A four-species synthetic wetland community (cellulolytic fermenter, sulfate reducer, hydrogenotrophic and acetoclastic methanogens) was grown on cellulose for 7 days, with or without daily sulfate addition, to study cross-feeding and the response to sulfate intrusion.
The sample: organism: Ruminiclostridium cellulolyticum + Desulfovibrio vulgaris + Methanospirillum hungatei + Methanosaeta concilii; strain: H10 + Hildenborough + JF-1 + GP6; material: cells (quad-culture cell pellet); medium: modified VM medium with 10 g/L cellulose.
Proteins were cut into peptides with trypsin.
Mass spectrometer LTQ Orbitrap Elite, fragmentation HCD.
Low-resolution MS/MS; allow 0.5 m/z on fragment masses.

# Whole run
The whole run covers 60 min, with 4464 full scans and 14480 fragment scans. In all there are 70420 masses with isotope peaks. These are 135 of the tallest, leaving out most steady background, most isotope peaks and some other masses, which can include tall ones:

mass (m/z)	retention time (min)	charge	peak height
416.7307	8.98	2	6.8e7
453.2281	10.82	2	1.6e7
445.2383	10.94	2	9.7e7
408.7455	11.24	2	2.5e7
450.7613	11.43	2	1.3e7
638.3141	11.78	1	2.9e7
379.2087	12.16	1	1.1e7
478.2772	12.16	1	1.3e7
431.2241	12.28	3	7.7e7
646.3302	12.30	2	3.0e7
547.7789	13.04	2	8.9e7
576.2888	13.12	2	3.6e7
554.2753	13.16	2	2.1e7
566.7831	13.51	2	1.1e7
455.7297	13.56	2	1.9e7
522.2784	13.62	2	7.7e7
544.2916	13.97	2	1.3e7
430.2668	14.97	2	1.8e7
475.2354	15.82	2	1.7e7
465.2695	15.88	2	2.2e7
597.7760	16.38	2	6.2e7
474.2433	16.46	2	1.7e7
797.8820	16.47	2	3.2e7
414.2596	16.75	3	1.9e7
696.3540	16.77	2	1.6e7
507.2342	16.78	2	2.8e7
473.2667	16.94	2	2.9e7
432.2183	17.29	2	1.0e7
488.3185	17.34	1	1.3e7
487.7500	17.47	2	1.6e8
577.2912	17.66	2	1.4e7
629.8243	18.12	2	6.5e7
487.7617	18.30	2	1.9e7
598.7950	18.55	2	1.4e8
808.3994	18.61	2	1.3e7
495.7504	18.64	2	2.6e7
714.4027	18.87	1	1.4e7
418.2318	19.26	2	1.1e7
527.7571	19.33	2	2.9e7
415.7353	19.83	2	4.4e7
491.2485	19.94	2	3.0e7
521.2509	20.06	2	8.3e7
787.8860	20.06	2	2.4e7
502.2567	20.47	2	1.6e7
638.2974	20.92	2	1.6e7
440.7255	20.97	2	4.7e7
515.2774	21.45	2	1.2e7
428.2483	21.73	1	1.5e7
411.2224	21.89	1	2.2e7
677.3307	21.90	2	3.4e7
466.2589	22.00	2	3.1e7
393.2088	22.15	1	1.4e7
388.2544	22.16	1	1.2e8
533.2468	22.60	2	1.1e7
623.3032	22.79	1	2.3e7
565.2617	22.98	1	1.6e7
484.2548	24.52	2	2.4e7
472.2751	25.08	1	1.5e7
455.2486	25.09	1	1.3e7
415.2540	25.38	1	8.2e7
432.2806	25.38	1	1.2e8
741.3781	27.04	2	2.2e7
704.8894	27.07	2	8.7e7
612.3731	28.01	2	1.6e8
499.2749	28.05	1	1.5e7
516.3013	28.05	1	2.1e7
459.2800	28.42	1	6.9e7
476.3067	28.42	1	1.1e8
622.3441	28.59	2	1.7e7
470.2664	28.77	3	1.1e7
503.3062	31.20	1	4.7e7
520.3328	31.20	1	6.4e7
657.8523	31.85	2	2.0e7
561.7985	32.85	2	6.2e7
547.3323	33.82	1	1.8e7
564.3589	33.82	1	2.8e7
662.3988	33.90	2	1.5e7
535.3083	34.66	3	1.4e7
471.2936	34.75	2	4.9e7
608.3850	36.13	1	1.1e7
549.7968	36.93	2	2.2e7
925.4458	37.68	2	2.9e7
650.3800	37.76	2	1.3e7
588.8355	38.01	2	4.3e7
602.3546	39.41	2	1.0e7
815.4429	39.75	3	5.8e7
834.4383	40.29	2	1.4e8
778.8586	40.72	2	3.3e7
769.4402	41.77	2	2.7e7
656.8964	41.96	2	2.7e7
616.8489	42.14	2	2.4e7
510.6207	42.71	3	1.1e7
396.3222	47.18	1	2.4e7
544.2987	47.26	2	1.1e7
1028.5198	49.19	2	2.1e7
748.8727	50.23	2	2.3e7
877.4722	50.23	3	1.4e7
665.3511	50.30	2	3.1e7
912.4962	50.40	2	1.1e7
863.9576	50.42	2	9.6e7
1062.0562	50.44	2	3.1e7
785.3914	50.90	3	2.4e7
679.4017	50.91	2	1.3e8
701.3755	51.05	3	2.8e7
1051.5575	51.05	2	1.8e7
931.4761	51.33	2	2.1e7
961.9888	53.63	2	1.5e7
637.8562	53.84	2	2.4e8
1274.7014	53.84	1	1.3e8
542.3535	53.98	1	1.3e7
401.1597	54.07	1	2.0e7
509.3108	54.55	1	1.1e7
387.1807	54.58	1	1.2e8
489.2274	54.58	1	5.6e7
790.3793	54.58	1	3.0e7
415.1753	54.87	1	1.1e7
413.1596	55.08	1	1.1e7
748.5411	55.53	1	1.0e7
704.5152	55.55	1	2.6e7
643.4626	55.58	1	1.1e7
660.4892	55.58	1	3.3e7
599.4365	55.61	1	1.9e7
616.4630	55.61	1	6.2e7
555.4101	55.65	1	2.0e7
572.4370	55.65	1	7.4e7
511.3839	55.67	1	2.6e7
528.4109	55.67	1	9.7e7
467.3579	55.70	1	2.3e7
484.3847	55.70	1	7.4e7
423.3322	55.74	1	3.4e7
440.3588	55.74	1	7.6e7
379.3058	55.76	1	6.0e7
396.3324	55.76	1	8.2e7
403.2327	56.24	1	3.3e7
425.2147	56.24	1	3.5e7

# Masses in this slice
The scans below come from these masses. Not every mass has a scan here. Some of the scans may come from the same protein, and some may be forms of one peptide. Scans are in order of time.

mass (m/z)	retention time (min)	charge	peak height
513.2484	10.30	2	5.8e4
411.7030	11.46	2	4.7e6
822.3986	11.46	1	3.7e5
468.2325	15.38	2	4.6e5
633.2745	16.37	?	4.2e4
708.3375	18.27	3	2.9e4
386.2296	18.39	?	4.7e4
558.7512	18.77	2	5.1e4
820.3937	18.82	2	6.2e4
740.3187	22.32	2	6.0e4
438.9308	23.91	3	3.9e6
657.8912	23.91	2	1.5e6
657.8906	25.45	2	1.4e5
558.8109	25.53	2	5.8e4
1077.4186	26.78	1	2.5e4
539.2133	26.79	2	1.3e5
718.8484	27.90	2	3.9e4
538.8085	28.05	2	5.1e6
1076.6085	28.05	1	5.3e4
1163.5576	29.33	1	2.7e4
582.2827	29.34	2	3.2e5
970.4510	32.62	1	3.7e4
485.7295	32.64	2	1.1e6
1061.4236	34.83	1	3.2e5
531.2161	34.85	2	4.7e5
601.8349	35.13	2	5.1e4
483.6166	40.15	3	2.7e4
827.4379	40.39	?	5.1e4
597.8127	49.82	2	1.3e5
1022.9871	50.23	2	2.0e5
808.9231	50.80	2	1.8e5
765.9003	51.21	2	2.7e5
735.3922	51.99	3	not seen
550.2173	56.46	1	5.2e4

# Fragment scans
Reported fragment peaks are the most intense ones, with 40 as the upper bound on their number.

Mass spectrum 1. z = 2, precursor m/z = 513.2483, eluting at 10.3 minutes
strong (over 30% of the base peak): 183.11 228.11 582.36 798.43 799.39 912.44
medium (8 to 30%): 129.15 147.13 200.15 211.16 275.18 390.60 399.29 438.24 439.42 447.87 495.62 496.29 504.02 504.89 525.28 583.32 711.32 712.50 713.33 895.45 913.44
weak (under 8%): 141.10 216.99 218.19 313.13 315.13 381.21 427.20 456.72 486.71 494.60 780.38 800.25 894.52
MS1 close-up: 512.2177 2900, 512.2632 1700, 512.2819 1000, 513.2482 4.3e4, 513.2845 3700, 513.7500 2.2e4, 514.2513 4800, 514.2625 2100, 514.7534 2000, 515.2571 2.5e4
Candidate: LNSEGSYGAK (99%)
Peak identities: y1 +K (147.13), y2 +A (218.19), y3 +G (275.18), y4 +Y (438.24), y5 +S (525.28), y6 +G (582.36), y7 +E (711.32), y8 +S (798.43), y9 +N (912.44), y9++ (456.72), b2 +LN (228.11), b3 +S (315.13), y1-H2O (129.15), y9-H2O (894.52), y9-NH3 (895.45), y9-H2O++ (447.87), b2-NH3 (211.16), b4-NH3 (427.20), a2 or y2-H2O (200.15), y6 isotope (583.32), y7 isotope (712.50), y8 isotope (799.39), y9 isotope (913.44)

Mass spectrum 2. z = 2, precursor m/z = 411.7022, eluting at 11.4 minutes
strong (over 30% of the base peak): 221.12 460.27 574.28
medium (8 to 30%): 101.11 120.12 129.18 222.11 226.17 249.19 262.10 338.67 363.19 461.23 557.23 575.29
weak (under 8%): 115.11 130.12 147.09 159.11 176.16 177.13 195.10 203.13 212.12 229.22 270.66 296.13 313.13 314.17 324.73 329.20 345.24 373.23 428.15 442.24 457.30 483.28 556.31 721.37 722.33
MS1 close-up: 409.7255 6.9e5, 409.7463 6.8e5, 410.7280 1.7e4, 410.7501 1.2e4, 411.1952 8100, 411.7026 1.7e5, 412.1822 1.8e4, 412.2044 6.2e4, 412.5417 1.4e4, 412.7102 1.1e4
Candidate: TFNPTDK (99%)
Peak identities: y1 +K (147.09), y2 +D (262.10), y4 +PT (460.27), y5 +N (574.28), y6 +F (721.37), b2 +TF (249.19), y1-H2O (129.18), y5-H2O (556.31), y5-NH3 (557.23), a2 (221.12), b3 or y3 (363.19), imm(F) (120.12), y4 isotope (461.23), y5 isotope (575.29), y6 isotope (722.33)

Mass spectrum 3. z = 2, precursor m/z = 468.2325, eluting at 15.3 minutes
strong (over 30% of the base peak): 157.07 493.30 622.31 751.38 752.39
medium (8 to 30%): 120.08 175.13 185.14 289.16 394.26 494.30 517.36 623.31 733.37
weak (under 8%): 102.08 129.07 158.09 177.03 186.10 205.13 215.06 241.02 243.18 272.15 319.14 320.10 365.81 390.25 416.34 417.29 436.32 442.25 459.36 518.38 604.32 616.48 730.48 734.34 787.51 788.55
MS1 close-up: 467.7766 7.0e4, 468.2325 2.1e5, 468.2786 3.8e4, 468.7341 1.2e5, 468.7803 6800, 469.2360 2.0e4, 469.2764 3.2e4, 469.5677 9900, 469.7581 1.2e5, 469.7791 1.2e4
Candidate: AIEEGFNR (99%)
Peak identities: y1 +R (175.13), y2 +N (289.16), y3 +F (436.32), y4 +G (493.30), y5 +E (622.31), y6 +E (751.38), b2 +AI (185.14), y2-NH3 (272.15), y5-H2O (604.32), a2 or y1-H2O (157.07), y6-H2O or a7 (733.37), precursor-H2O++ (459.36), imm(F) (120.08), y4 isotope (494.30), y5 isotope (623.31), y6 isotope (752.39)

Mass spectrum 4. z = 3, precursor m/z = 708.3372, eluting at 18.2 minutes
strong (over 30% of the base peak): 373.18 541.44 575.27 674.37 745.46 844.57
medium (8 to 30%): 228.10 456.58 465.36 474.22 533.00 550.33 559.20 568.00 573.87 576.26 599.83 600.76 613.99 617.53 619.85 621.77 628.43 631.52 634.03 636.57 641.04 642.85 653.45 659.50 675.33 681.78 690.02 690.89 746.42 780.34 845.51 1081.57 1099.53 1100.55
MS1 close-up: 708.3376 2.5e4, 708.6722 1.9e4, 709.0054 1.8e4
Candidate: unidentified

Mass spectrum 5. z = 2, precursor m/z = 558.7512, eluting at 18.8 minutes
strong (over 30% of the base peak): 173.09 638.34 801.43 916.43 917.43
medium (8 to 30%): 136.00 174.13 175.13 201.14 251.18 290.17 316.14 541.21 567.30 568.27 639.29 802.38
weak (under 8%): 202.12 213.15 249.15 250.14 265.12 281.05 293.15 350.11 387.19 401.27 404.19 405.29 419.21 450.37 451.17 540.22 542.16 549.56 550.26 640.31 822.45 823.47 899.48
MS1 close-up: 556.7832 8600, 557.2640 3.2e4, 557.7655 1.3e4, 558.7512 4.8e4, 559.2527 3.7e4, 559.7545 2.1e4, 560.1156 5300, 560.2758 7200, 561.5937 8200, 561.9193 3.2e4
Candidate: unknown

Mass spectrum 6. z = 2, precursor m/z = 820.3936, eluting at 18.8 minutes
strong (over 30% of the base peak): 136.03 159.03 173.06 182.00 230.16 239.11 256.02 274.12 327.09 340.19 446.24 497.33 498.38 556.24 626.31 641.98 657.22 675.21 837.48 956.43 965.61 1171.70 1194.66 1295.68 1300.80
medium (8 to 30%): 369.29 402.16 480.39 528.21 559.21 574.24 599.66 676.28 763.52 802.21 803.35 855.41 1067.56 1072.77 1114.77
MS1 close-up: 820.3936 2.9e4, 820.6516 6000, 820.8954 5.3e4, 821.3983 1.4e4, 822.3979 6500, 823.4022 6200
Candidate: GDTATGATKPATVETGY (99%)
Peak identities: y1 +Y (182.00), y2 +G (239.11), y3 +T (340.19), y8 (837.48), y9 +K (965.61), y12 +GAT (1194.66), y13 +T (1295.68), b2 +GD (173.06), b3 +T (274.12), b5 +AT (446.24), b7 +GA (574.24), b9 +TK (803.35), b9++ (402.16), b13 (1171.70), b14 +E (1300.80), b4-H2O (327.09), b7-H2O (556.24), imm(Y) (136.03)

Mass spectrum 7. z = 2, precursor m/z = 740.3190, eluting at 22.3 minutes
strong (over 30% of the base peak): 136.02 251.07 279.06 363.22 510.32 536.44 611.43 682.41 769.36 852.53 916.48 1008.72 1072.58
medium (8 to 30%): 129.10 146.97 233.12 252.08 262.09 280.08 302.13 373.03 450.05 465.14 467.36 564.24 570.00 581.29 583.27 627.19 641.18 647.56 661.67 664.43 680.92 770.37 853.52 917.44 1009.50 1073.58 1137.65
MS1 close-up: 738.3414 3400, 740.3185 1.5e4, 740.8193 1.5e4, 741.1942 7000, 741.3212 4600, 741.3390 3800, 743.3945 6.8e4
Candidate: YDEGVM(+15.99)SATFTDK (99%)
Peak identities: y2 +DK (262.09), y3 +T (363.22), y4 +F (510.32), y5 +T (611.43), y6 +A (682.41), y7 +S (769.36), y8 +M(+15.99) (916.48), y10 +GV (1072.58), b2 +YD (279.06), b4 +EG (465.14), b5 +V (564.24), y1-H2O (129.10), y6-H2O (664.43), a2 (251.07), y7 isotope (770.37), y8 isotope (917.44), y10 isotope (1073.58)

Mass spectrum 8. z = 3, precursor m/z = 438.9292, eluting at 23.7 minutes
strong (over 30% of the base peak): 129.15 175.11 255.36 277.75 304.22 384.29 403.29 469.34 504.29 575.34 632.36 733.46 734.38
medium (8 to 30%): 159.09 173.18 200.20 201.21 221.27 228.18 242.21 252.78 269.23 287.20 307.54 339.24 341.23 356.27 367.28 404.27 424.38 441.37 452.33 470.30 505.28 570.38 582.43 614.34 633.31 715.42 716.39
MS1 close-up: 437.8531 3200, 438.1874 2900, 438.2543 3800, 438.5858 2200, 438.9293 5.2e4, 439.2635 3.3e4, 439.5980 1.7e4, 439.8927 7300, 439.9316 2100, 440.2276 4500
Candidate: LKNIITGATVER (99%)
Peak identities: y1 +R (175.11), y2 +E (304.22), y3 +V (403.29), y4 +T (504.29), y4++ (252.78), y5 +A (575.34), y6 +G (632.36), y7 +T (733.46), y7++ (367.28), b2 +LK (242.21), b3 +N (356.27), b4 +I (469.34), b5 +I (582.43), y2-NH3 (287.20), y6-H2O (614.34), y7-H2O (715.42), b3-NH3 (339.24), b4-NH3 (452.33), a4 (441.37), y3 isotope (404.27), b4 isotope (470.30), y4 isotope (505.28), y6 isotope (633.31), y7-H2O isotope (716.39), y7 isotope (734.38)

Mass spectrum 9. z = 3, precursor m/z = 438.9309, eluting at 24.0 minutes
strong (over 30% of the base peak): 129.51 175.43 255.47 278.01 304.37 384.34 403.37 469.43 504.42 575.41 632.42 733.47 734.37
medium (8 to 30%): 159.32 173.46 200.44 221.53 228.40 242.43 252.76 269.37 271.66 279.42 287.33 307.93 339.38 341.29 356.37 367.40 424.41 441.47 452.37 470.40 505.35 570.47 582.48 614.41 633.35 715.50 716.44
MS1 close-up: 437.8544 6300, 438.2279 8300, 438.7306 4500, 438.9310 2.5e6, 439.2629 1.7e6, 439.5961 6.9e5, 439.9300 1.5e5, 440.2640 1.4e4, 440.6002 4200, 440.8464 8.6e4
Same precursor as scan 8 and at about the same time. The peaks in common include scan 8's y2, y3, y4, y4++, y5, y6, y7 and y7++.
Candidate: LKNIITGATVER (99%)
Peak identities: y1 +R (175.43), y2 +E (304.37), y3 +V (403.37), y4 +T (504.42), y4++ (252.76), y5 +A (575.41), y6 +G (632.42), y7 +T (733.47), y7++ (367.40), b2 +LK (242.43), b3 +N (356.37), b4 +I (469.43), b5 +I (582.48), y6-H2O (614.41), y6-H2O++ (307.93), y7-H2O (715.50), b3-NH3 (339.38), b4-NH3 (452.37), a4 (441.47), b4 isotope (470.40), y4 isotope (505.35), y6 isotope (633.35), y7-H2O isotope (716.44), y7 isotope (734.37)

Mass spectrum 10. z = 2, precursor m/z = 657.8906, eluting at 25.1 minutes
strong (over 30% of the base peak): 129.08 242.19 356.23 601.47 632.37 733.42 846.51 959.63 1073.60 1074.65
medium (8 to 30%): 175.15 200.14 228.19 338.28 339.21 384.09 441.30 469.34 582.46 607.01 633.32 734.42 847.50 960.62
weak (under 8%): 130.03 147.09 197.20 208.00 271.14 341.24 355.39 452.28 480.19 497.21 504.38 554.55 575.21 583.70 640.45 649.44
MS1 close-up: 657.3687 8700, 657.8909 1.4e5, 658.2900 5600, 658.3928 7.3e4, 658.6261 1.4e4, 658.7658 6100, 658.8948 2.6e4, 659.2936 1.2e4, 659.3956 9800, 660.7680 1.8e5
The same neutral mass as scan 8, in a different charge state. The peaks in common include that scan's b3, b4, b5, y1, y4, y5, y6 and y7.
Candidate: LKNIITGATVER (99%)
Peak identities: y1 +R (175.15), y4 +TVE (504.38), y5 +A (575.21), y6 +G (632.37), y7 +T (733.42), y8 +I (846.51), y9 +I (959.63), y9++ (480.19), y10 +N (1073.60), y11++ +K (601.47), b2 +LK (242.19), b3 +N (356.23), b4 +I (469.34), b5 +I (582.46), b3-H2O (338.28), b3-NH3 (339.21), b4-NH3 (452.28), a4 (441.30), a5 (554.55), y6 isotope (633.32), y7 isotope (734.42), y8 isotope (847.50), y9 isotope (960.62), y10 isotope (1074.65)

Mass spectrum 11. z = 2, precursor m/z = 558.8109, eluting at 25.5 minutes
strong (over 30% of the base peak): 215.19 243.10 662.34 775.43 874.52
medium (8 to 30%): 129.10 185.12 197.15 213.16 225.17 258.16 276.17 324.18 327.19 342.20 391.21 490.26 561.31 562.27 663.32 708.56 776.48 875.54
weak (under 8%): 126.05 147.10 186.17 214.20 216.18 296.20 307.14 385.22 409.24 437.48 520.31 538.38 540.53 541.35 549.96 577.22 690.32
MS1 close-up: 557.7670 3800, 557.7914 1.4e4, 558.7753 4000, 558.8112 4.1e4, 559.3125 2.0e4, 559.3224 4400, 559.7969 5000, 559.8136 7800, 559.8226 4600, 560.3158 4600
Candidate: EIVITAVDEK (99%)
Peak identities: y1 +K (147.10), y2 +E (276.17), y3 +D (391.21), y4 +V (490.26), y5 +A (561.31), y6 +T (662.34), y7 +I (775.43), y8 +V (874.52), b2 +EI (243.10), b3 +V (342.20), y1-H2O (129.10), y2-H2O (258.16), b2-H2O (225.17), b3-H2O (324.18), b5-H2O (538.38), a2 (215.19), precursor-H2O++ (549.96), y5 isotope (562.27), y6 isotope (663.32), y7 isotope (776.48), y8 isotope (875.54)

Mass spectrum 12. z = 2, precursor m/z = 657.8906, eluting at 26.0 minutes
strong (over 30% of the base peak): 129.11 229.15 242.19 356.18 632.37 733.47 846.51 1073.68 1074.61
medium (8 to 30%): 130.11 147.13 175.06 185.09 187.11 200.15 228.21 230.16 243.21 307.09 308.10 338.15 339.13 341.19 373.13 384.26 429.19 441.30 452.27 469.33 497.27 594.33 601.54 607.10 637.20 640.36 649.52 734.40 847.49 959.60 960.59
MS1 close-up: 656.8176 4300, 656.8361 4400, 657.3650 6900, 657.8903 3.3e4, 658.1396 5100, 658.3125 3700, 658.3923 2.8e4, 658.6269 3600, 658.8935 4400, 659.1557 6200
The same precursor as scan 10. Recurring here: scan 10's b4, y1, y6, y7, y8, y9, y10 and y11++.
Candidate: LKNIITGATVER (99%)
Peak identities: y1 +R (175.06), y6 (632.37), y7 +T (733.47), y8 +I (846.51), y9 +I (959.60), y10 +N (1073.68), y11++ +K (601.54), b2 +LK (242.19), b3 +N (356.18), b4 +I (469.33), b3-H2O (338.15), b4-NH3 (452.27), a4 (441.30), y7 isotope (734.40), y8 isotope (847.49), y9 isotope (960.59), y10 isotope (1074.61)

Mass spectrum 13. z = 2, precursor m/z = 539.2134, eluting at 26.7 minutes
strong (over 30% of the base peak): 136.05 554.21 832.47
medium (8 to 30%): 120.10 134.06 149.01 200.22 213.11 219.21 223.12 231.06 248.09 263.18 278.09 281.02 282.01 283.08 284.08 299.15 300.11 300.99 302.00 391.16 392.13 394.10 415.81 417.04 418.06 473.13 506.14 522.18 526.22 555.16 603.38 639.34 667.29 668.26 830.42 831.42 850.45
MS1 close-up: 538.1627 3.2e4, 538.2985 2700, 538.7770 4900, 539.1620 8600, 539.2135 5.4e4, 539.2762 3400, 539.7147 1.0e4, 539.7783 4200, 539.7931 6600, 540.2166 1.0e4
Candidate: DM(+15.99)QYLYND (99%)
Peak identities: y1 +D (134.06), y2 +N (248.09), b2 +DM(+15.99) (263.18), b3 +Q (391.16), b4 +Y (554.21), b5 +L (667.29), b6 +Y (830.42), y2-NH3 (231.06), y3-NH3 (394.10), a4 (526.22), a5 (639.34), imm(Y) (136.05), b3 isotope (392.13), b4 isotope (555.16), b5 isotope (668.26), b6 isotope (831.42)

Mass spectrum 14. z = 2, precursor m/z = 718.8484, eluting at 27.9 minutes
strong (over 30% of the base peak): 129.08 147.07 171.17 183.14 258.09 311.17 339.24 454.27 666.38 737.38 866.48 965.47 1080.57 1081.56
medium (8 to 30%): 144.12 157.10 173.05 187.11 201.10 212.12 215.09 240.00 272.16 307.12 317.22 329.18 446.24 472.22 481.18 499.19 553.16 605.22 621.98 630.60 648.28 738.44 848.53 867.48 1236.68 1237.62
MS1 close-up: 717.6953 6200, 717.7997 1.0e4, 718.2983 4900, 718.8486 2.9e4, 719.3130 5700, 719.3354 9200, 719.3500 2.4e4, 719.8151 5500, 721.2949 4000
Candidate: EAGVDVEAGYEAVK (99%)
Peak identities: y1 +K (147.07), y3 +AV (317.22), y4 +E (446.24), y6 +GY (666.38), y7 +A (737.38), y8 +E (866.48), y9 +V (965.47), y10 +D (1080.57), y12 +GV (1236.68), b2 +EA (201.10), b3 +G (258.09), b5 +VD (472.22), y1-H2O (129.08), y6-H2O (648.28), b2-H2O (183.14), b3-H2O (240.00), b4-H2O (339.24), b5-H2O (454.27), b6-H2O (553.16), a2 (173.05), a4 (329.18), y7 isotope (738.44), y8 isotope (867.48), y10 isotope (1081.56), y12 isotope (1237.62)

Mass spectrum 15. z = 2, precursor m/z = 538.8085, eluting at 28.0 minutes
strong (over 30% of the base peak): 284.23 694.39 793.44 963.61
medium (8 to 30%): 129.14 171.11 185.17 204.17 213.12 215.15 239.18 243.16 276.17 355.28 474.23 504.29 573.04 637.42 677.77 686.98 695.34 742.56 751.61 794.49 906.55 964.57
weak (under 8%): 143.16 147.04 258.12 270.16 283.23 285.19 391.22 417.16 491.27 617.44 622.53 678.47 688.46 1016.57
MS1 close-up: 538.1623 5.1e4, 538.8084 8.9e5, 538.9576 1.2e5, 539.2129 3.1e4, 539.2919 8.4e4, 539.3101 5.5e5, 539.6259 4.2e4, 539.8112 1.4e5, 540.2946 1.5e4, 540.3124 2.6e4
Candidate: IGIVGYGNVGK (99%)
Peak identities: y1 +K (147.04), y2 +G (204.17), y4 +NV (417.16), y5 +G (474.23), y6 +Y (637.42), y7 +G (694.39), y8 +V (793.44), y9 +I (906.55), y10 +G (963.61), b2 +IG (171.11), b3 +I (284.23), y1-H2O (129.14), a2 (143.16), a4 (355.28), y7 isotope (695.34), y8 isotope (794.49), y10 isotope (964.57)

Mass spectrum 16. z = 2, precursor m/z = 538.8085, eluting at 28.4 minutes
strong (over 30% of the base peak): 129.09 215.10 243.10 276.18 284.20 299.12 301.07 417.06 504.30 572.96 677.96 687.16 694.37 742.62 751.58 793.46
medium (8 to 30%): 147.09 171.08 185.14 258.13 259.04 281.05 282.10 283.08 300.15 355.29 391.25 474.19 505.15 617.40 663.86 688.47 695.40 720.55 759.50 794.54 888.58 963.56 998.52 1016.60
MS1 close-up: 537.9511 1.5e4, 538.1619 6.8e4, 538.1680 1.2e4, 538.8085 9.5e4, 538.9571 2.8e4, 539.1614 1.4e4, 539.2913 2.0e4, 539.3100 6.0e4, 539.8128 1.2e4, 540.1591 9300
The same precursor as scan 15 and at about the same time. The peaks in common include that scan's b2, b3, y1, y5, y7, y8 and y10.
Candidate: IGIVGYGNVGK (99%)
Peak identities: y1 +K (147.09), y5 (474.19), y7 +GY (694.37), y8 +V (793.46), y10 +GI (963.56), b2 +IG (171.08), b3 +I (284.20), y1-H2O (129.09), a4 (355.29), y7 isotope (695.40), y8 isotope (794.54)

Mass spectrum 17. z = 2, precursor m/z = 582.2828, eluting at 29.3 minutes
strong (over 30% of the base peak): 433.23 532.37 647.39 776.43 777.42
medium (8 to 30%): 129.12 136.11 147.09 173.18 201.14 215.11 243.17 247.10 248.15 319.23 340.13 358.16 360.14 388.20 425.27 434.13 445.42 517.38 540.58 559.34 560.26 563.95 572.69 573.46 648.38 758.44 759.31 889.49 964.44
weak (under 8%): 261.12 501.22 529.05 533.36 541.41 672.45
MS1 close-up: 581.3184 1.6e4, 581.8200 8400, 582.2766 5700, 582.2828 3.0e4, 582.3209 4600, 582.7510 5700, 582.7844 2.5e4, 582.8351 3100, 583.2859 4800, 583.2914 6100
Candidate: (-17.03)-QYIEDVNATK (99%)
Peak identities: y1 +K (147.09), y2 +T (248.15), y3 +A (319.23), y4 +N (433.23), y5 +V (532.37), y6 +D (647.39), y7 +E (776.43), y8 +I (889.49), y8++ (445.42), b3 +(-17.03)-QYI (388.20), b4 +E (517.38), y1-H2O (129.12), y7-H2O (758.44), a2 (247.10), a3 (360.14), imm(Y) (136.11), y4 isotope (434.13), y5 isotope (533.36), y6 isotope (648.38), y7-H2O isotope (759.31), y7 isotope (777.42)

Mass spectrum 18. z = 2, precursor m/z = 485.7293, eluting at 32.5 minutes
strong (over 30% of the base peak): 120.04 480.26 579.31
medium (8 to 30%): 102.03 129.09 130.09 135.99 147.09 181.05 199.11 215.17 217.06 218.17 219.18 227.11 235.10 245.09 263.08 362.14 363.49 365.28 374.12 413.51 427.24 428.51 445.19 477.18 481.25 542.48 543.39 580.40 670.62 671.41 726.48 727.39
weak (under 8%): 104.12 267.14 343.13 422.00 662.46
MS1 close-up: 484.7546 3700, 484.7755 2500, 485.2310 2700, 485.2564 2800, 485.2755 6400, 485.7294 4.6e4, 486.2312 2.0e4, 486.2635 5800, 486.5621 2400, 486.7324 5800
Candidate: EDFVDFAK (99%)
Peak identities: y1 +K (147.09), y2 +A (218.17), y3 +F (365.28), y4 +D (480.26), y5 +V (579.31), y6 +F (726.48), b2 +ED (245.09), y1-H2O (129.09), b2-H2O (227.11), b3-H2O (374.12), a1 (102.03), a2 (217.06), imm(F) (120.04), y4 isotope (481.25), y5 isotope (580.40), y6 isotope (727.39)

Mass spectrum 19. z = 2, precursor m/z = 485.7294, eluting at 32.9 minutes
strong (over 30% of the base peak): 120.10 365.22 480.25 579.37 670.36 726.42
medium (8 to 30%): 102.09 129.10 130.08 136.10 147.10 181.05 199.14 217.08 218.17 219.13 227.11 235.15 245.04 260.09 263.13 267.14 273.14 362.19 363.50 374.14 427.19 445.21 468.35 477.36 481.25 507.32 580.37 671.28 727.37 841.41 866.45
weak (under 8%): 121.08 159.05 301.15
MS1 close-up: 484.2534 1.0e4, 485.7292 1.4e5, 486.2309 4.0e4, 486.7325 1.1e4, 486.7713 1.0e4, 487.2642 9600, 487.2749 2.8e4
The same precursor as scan 18 and at about the same time. The peaks in common include scan 18's b2, y1, y2, y3, y4, y5 and y6.
Candidate: EDFVDFAK (99%)
Peak identities: y1 +K (147.10), y2 +A (218.17), y3 +F (365.22), y4 +D (480.25), y5 +V (579.37), y6 +F (726.42), y7 +D (841.41), b2 +ED (245.04), y1-H2O (129.10), b2-H2O (227.11), b3-H2O (374.14), a1 (102.09), a2 (217.08), imm(F) (120.10), y4 isotope (481.25), y5 isotope (580.37), y6 isotope (727.37)

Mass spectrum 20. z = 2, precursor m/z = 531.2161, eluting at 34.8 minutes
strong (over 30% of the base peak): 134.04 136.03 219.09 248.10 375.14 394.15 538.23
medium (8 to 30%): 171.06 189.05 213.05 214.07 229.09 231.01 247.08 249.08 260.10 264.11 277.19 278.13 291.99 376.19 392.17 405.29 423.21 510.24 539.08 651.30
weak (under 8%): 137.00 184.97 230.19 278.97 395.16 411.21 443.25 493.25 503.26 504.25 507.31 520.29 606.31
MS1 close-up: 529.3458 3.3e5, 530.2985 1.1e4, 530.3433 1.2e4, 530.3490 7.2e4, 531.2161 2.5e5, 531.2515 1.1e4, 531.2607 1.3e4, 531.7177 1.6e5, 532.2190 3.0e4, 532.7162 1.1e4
Relative to scan 13, the neutral mass is about 15.99 Da lighter. The peaks in common include scan 13's y1 and y2. Shifted by that mass: that scan's b2 to 247.08, b3 to 375.14, b4 to 538.23, b5 to 651.30.
Candidate: DMQYLYND (99%)
Peak identities: y1 +D (134.04), y2 +N (248.10), y3 +Y (411.21), b2 +DM (247.08), b3 +Q (375.14), b4 +Y (538.23), b5 +L (651.30), y2-NH3 (231.01), y3-NH3 (394.15), y4-NH3 (507.31), b2-H2O (229.09), b4-H2O (520.29), a2 (219.09), a4 (510.24), imm(Y) (136.03), b3 isotope (376.19), y3-NH3 isotope (395.16), b4 isotope (539.08)

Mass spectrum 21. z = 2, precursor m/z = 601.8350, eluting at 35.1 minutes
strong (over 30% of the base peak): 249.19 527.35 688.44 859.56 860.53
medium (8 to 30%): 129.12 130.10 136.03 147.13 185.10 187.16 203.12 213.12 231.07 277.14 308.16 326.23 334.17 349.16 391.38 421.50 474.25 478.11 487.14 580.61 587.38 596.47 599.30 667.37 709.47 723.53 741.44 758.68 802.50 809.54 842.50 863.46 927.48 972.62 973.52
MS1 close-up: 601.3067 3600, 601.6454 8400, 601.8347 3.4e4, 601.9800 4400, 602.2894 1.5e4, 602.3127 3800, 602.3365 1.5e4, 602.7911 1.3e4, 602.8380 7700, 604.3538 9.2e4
Candidate: ETIGNTLDLVK (99%)
Peak identities: y1 +K (147.13), y4 +DLV (474.25), y5 +L (587.38), y6 +T (688.44), y7 +N (802.50), y8 +G (859.56), y9 +I (972.62), b2 +ET (231.07), y1-H2O (129.12), y8-NH3 (842.50), b2-H2O (213.12), b3-H2O (326.23), b6-NH3 (599.30), a2 (203.12), y8 isotope (860.53), y9 isotope (973.52)

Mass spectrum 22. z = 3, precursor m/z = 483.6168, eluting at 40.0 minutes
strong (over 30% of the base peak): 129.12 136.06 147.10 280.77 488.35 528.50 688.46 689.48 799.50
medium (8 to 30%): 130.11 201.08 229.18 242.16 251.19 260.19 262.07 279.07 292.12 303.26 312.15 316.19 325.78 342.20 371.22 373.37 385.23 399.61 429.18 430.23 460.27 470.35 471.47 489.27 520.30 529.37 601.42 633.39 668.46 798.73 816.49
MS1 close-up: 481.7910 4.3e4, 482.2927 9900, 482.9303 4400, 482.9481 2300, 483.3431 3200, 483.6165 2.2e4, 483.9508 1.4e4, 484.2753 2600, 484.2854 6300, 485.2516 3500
Candidate: LKEVYQSIDLIK (99%)
Peak identities: y1 +K (147.10), y2 +I (260.19), y3 +L (373.37), y4 +D (488.35), y5 +I (601.42), y6 +S (688.46), y7 +Q (816.49), y11++ (668.46), b3 +LKE (371.22), b4 +V (470.35), b5 +Y (633.39), y1-H2O (129.12), b2 or y2-H2O (242.16), imm(Y) (136.06), y6 isotope (689.48)

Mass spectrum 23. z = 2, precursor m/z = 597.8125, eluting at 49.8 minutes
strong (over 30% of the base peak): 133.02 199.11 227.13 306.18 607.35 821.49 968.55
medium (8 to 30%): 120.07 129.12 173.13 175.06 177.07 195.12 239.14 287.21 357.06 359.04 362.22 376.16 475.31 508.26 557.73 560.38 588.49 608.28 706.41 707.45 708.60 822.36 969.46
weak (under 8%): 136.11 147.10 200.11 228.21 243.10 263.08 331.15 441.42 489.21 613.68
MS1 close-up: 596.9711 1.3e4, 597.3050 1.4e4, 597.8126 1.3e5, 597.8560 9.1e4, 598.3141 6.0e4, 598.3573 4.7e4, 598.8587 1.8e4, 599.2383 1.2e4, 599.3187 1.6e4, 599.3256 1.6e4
Candidate: LLFDVVSDMR (99%)
Peak identities: y1 +R (175.06), y2 +M (306.18), y4 +SD (508.26), y5 +V (607.35), y6 +V (706.41), y7 +D (821.49), y8 +F (968.55), b2 +LL (227.13), b4 +FD (489.21), b5 +V (588.49), a2 (199.11), a5 (560.38), imm(F) (120.07), y5 isotope (608.28), y6 isotope (707.45), y7 isotope (822.36), y8 isotope (969.46)

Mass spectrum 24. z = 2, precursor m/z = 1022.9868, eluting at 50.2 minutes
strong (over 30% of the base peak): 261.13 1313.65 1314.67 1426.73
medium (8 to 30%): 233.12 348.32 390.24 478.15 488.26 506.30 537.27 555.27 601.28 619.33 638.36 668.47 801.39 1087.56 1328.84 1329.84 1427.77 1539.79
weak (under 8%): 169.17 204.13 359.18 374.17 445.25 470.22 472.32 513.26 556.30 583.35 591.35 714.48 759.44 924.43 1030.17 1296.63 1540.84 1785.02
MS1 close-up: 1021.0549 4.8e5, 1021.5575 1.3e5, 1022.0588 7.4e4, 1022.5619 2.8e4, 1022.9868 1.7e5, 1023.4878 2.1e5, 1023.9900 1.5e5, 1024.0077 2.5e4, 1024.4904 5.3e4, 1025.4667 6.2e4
Candidate: M(+15.99)LSSAILPEGNDYTFWGK (99%)
Peak identities: y2 +GK (204.13), y3 +W (390.24), y4 +F (537.27), y5 +T (638.36), y6 +Y (801.39), y9 +GND (1087.56), y11 +PE (1313.65), y12 +L (1426.73), y13 +I (1539.79), y16 +SSA (1785.02), b2 +M(+15.99)L (261.13), b3 +S (348.32), b5 +SA (506.30), b6 +I (619.33), y11-NH3 (1296.63), b5-H2O (488.26), b6-H2O (601.28), b7-H2O (714.48), a2 (233.12), a5 (478.15), a6 (591.35), y11 isotope (1314.67), y12 isotope (1427.77), y13 isotope (1540.84)

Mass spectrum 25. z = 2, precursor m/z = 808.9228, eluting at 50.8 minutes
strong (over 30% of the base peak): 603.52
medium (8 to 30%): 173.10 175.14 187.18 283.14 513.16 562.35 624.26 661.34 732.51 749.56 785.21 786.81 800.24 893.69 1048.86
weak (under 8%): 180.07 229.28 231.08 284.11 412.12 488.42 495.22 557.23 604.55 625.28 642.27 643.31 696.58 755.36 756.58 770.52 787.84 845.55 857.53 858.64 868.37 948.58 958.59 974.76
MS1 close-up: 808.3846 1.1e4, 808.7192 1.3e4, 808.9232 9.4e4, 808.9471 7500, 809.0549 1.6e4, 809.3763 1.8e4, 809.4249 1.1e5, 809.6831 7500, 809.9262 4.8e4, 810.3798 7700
Candidate: (-17.03)-QNADTELIAVFTRR (99%)
Peak identities: y1 +R (175.14), y6 (749.56), y8++ +LI (488.42), y10++ +TE (603.52), y12++ +AD (696.58), b4 (412.12), b5 +T (513.16), b6 +E (642.27), b7 +L (755.36), b8 +I (868.37), y4-NH3 (562.35), y6-NH3 (732.51), y7-NH3 (845.55), y8-NH3 (958.59), b5-H2O (495.22), b6-H2O (624.26), y5-NH3 or y11++ (661.34), precursor-H2O++ (800.24)

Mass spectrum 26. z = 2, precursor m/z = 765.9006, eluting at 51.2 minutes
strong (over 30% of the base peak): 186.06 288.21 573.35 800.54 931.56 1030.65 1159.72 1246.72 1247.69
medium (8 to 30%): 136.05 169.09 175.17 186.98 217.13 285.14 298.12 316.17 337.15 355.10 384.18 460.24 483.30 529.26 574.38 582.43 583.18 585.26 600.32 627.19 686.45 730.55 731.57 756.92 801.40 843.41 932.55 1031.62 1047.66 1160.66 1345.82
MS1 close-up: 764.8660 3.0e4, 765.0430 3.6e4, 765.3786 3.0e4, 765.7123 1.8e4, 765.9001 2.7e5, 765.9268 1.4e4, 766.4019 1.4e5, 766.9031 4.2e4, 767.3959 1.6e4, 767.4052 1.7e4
Candidate: ANVSEVMNIIGDIR (99%)
Peak identities: y1 +R (175.17), y2 +I (288.21), y4 +GD (460.24), y5 +I (573.35), y6 +I (686.45), y7 +N (800.54), y8 +M (931.56), y9 +V (1030.65), y10 +E (1159.72), y11 +S (1246.72), y12 +V (1345.82), y13++ +N (730.55), b2 +AN (186.06), b3 +V (285.14), b6 +SEV (600.32), b2-NH3 (169.09), b4-NH3 (355.10), b5-H2O (483.30), b6-H2O (582.43), b6-NH3 (583.18), precursor-H2O++ (756.92), y5 isotope (574.38), y7 isotope (801.40), y8 isotope (932.55), y9 isotope (1031.62), y10 isotope (1160.66), y11 isotope (1247.69)

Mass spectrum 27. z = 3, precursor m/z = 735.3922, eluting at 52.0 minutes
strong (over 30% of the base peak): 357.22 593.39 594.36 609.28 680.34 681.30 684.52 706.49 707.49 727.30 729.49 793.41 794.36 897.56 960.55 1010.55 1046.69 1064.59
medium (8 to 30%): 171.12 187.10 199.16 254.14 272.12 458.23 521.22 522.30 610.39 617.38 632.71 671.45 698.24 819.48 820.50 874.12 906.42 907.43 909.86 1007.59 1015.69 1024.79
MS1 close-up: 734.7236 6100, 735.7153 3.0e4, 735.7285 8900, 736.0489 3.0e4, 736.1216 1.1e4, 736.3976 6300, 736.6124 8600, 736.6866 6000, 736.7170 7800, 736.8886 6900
Candidate: GVETAIRQNADTELIAVFTR (99%)
Peak identities: y4 (522.30), y5 +A (593.39), y6 +I (706.49), y7 +L (819.48), y15++ (874.12), y16++ +A (909.86), y18++ +ET (1024.79), b5 (458.23), b7 +IR (727.30), b10++ +QNA (521.22), b13-H2O++ (684.52), b19++ or y18-H2O++ (1015.69), precursor-H2O+++ (729.49), y5 isotope (594.36), y6 isotope (707.49)

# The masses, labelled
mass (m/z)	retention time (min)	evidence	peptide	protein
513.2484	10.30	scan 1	LNSEGSYGAK	Meso-diaminopimelate D-dehydrogenase (B8I696)
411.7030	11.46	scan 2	TFNPTDK	efp
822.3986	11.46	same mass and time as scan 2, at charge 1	TFNPTDK	efp
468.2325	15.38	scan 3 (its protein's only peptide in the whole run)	AIEEGFNR	Uncharacterized protein (B8I885) (rests on one peptide)
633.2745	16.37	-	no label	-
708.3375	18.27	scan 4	no label	-
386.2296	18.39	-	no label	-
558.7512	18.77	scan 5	no label	-
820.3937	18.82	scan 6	GDTATGATKPATVETGY	efp
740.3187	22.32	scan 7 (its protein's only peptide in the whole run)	YDEGVM(+15.99)SATFTDK	hysB (rests on one peptide)
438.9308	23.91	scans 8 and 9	LKNIITGATVER	efp
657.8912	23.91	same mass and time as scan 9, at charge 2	LKNIITGATVER	efp
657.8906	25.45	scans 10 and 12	LKNIITGATVER	efp
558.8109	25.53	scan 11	EIVITAVDEK	FG-GAP repeat protein (Q725K4)
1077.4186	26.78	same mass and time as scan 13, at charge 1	DM(+15.99)QYLYND	efp
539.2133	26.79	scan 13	DM(+15.99)QYLYND	efp
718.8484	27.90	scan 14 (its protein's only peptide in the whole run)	EAGVDVEAGYEAVK	purM (rests on one peptide)
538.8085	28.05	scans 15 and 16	IGIVGYGNVGK	Meso-diaminopimelate D-dehydrogenase (B8I696)
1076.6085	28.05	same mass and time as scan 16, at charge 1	IGIVGYGNVGK	Meso-diaminopimelate D-dehydrogenase (B8I696)
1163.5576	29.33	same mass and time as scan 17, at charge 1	(-17.03)-QYIEDVNATK	Metal dependent phosphohydrolase (B8I6I7)
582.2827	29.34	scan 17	(-17.03)-QYIEDVNATK	Metal dependent phosphohydrolase (B8I6I7)
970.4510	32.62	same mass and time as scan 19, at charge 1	EDFVDFAK	Metal dependent phosphohydrolase (B8I6I7)
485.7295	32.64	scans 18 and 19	EDFVDFAK	Metal dependent phosphohydrolase (B8I6I7)
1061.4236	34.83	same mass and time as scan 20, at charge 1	DMQYLYND	efp
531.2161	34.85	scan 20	DMQYLYND	efp
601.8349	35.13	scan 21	ETIGNTLDLVK	efp
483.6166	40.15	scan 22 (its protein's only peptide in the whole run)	LKEVYQSIDLIK	NADH-ubiquinone oxidoreductase chain 49kDa (B8I1M1) (rests on one peptide)
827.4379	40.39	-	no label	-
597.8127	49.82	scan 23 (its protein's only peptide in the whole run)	LLFDVVSDMR	rRNA biogenesis protein rrp5, putative (B8I854) (rests on one peptide)
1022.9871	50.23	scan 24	M(+15.99)LSSAILPEGNDYTFWGK	Meso-diaminopimelate D-dehydrogenase (B8I696)
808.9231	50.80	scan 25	(-17.03)-QNADTELIAVFTRR	Meso-diaminopimelate D-dehydrogenase (B8I696)
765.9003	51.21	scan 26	ANVSEVMNIIGDIR	prs
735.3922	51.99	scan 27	GVETAIRQNADTELIAVFTR	Meso-diaminopimelate D-dehydrogenase (B8I696)
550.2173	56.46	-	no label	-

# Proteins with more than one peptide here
- Scans 1, 15, 16, 24, 25 and 27: 5 peptides of Meso-diaminopimelate D-dehydrogenase (Ccel_2533, B8I696). These scans cover residues 6-37, 134-151 and 297-306 of its 329 residues.
- Scans 2, 6, 8, 9, 10, 12, 13, 20 and 21: 5 peptides of Elongation factor P (efp, B8I3C7). These scans cover residues 41-59, 69-76, 96-106 and 142-158 of its 186 residues.
- Scans 17, 18 and 19: 2 peptides of Metal dependent phosphohydrolase (Ccel_0497, B8I6I7). These scans cover residues 77-86 and 332-339 of its 349 residues.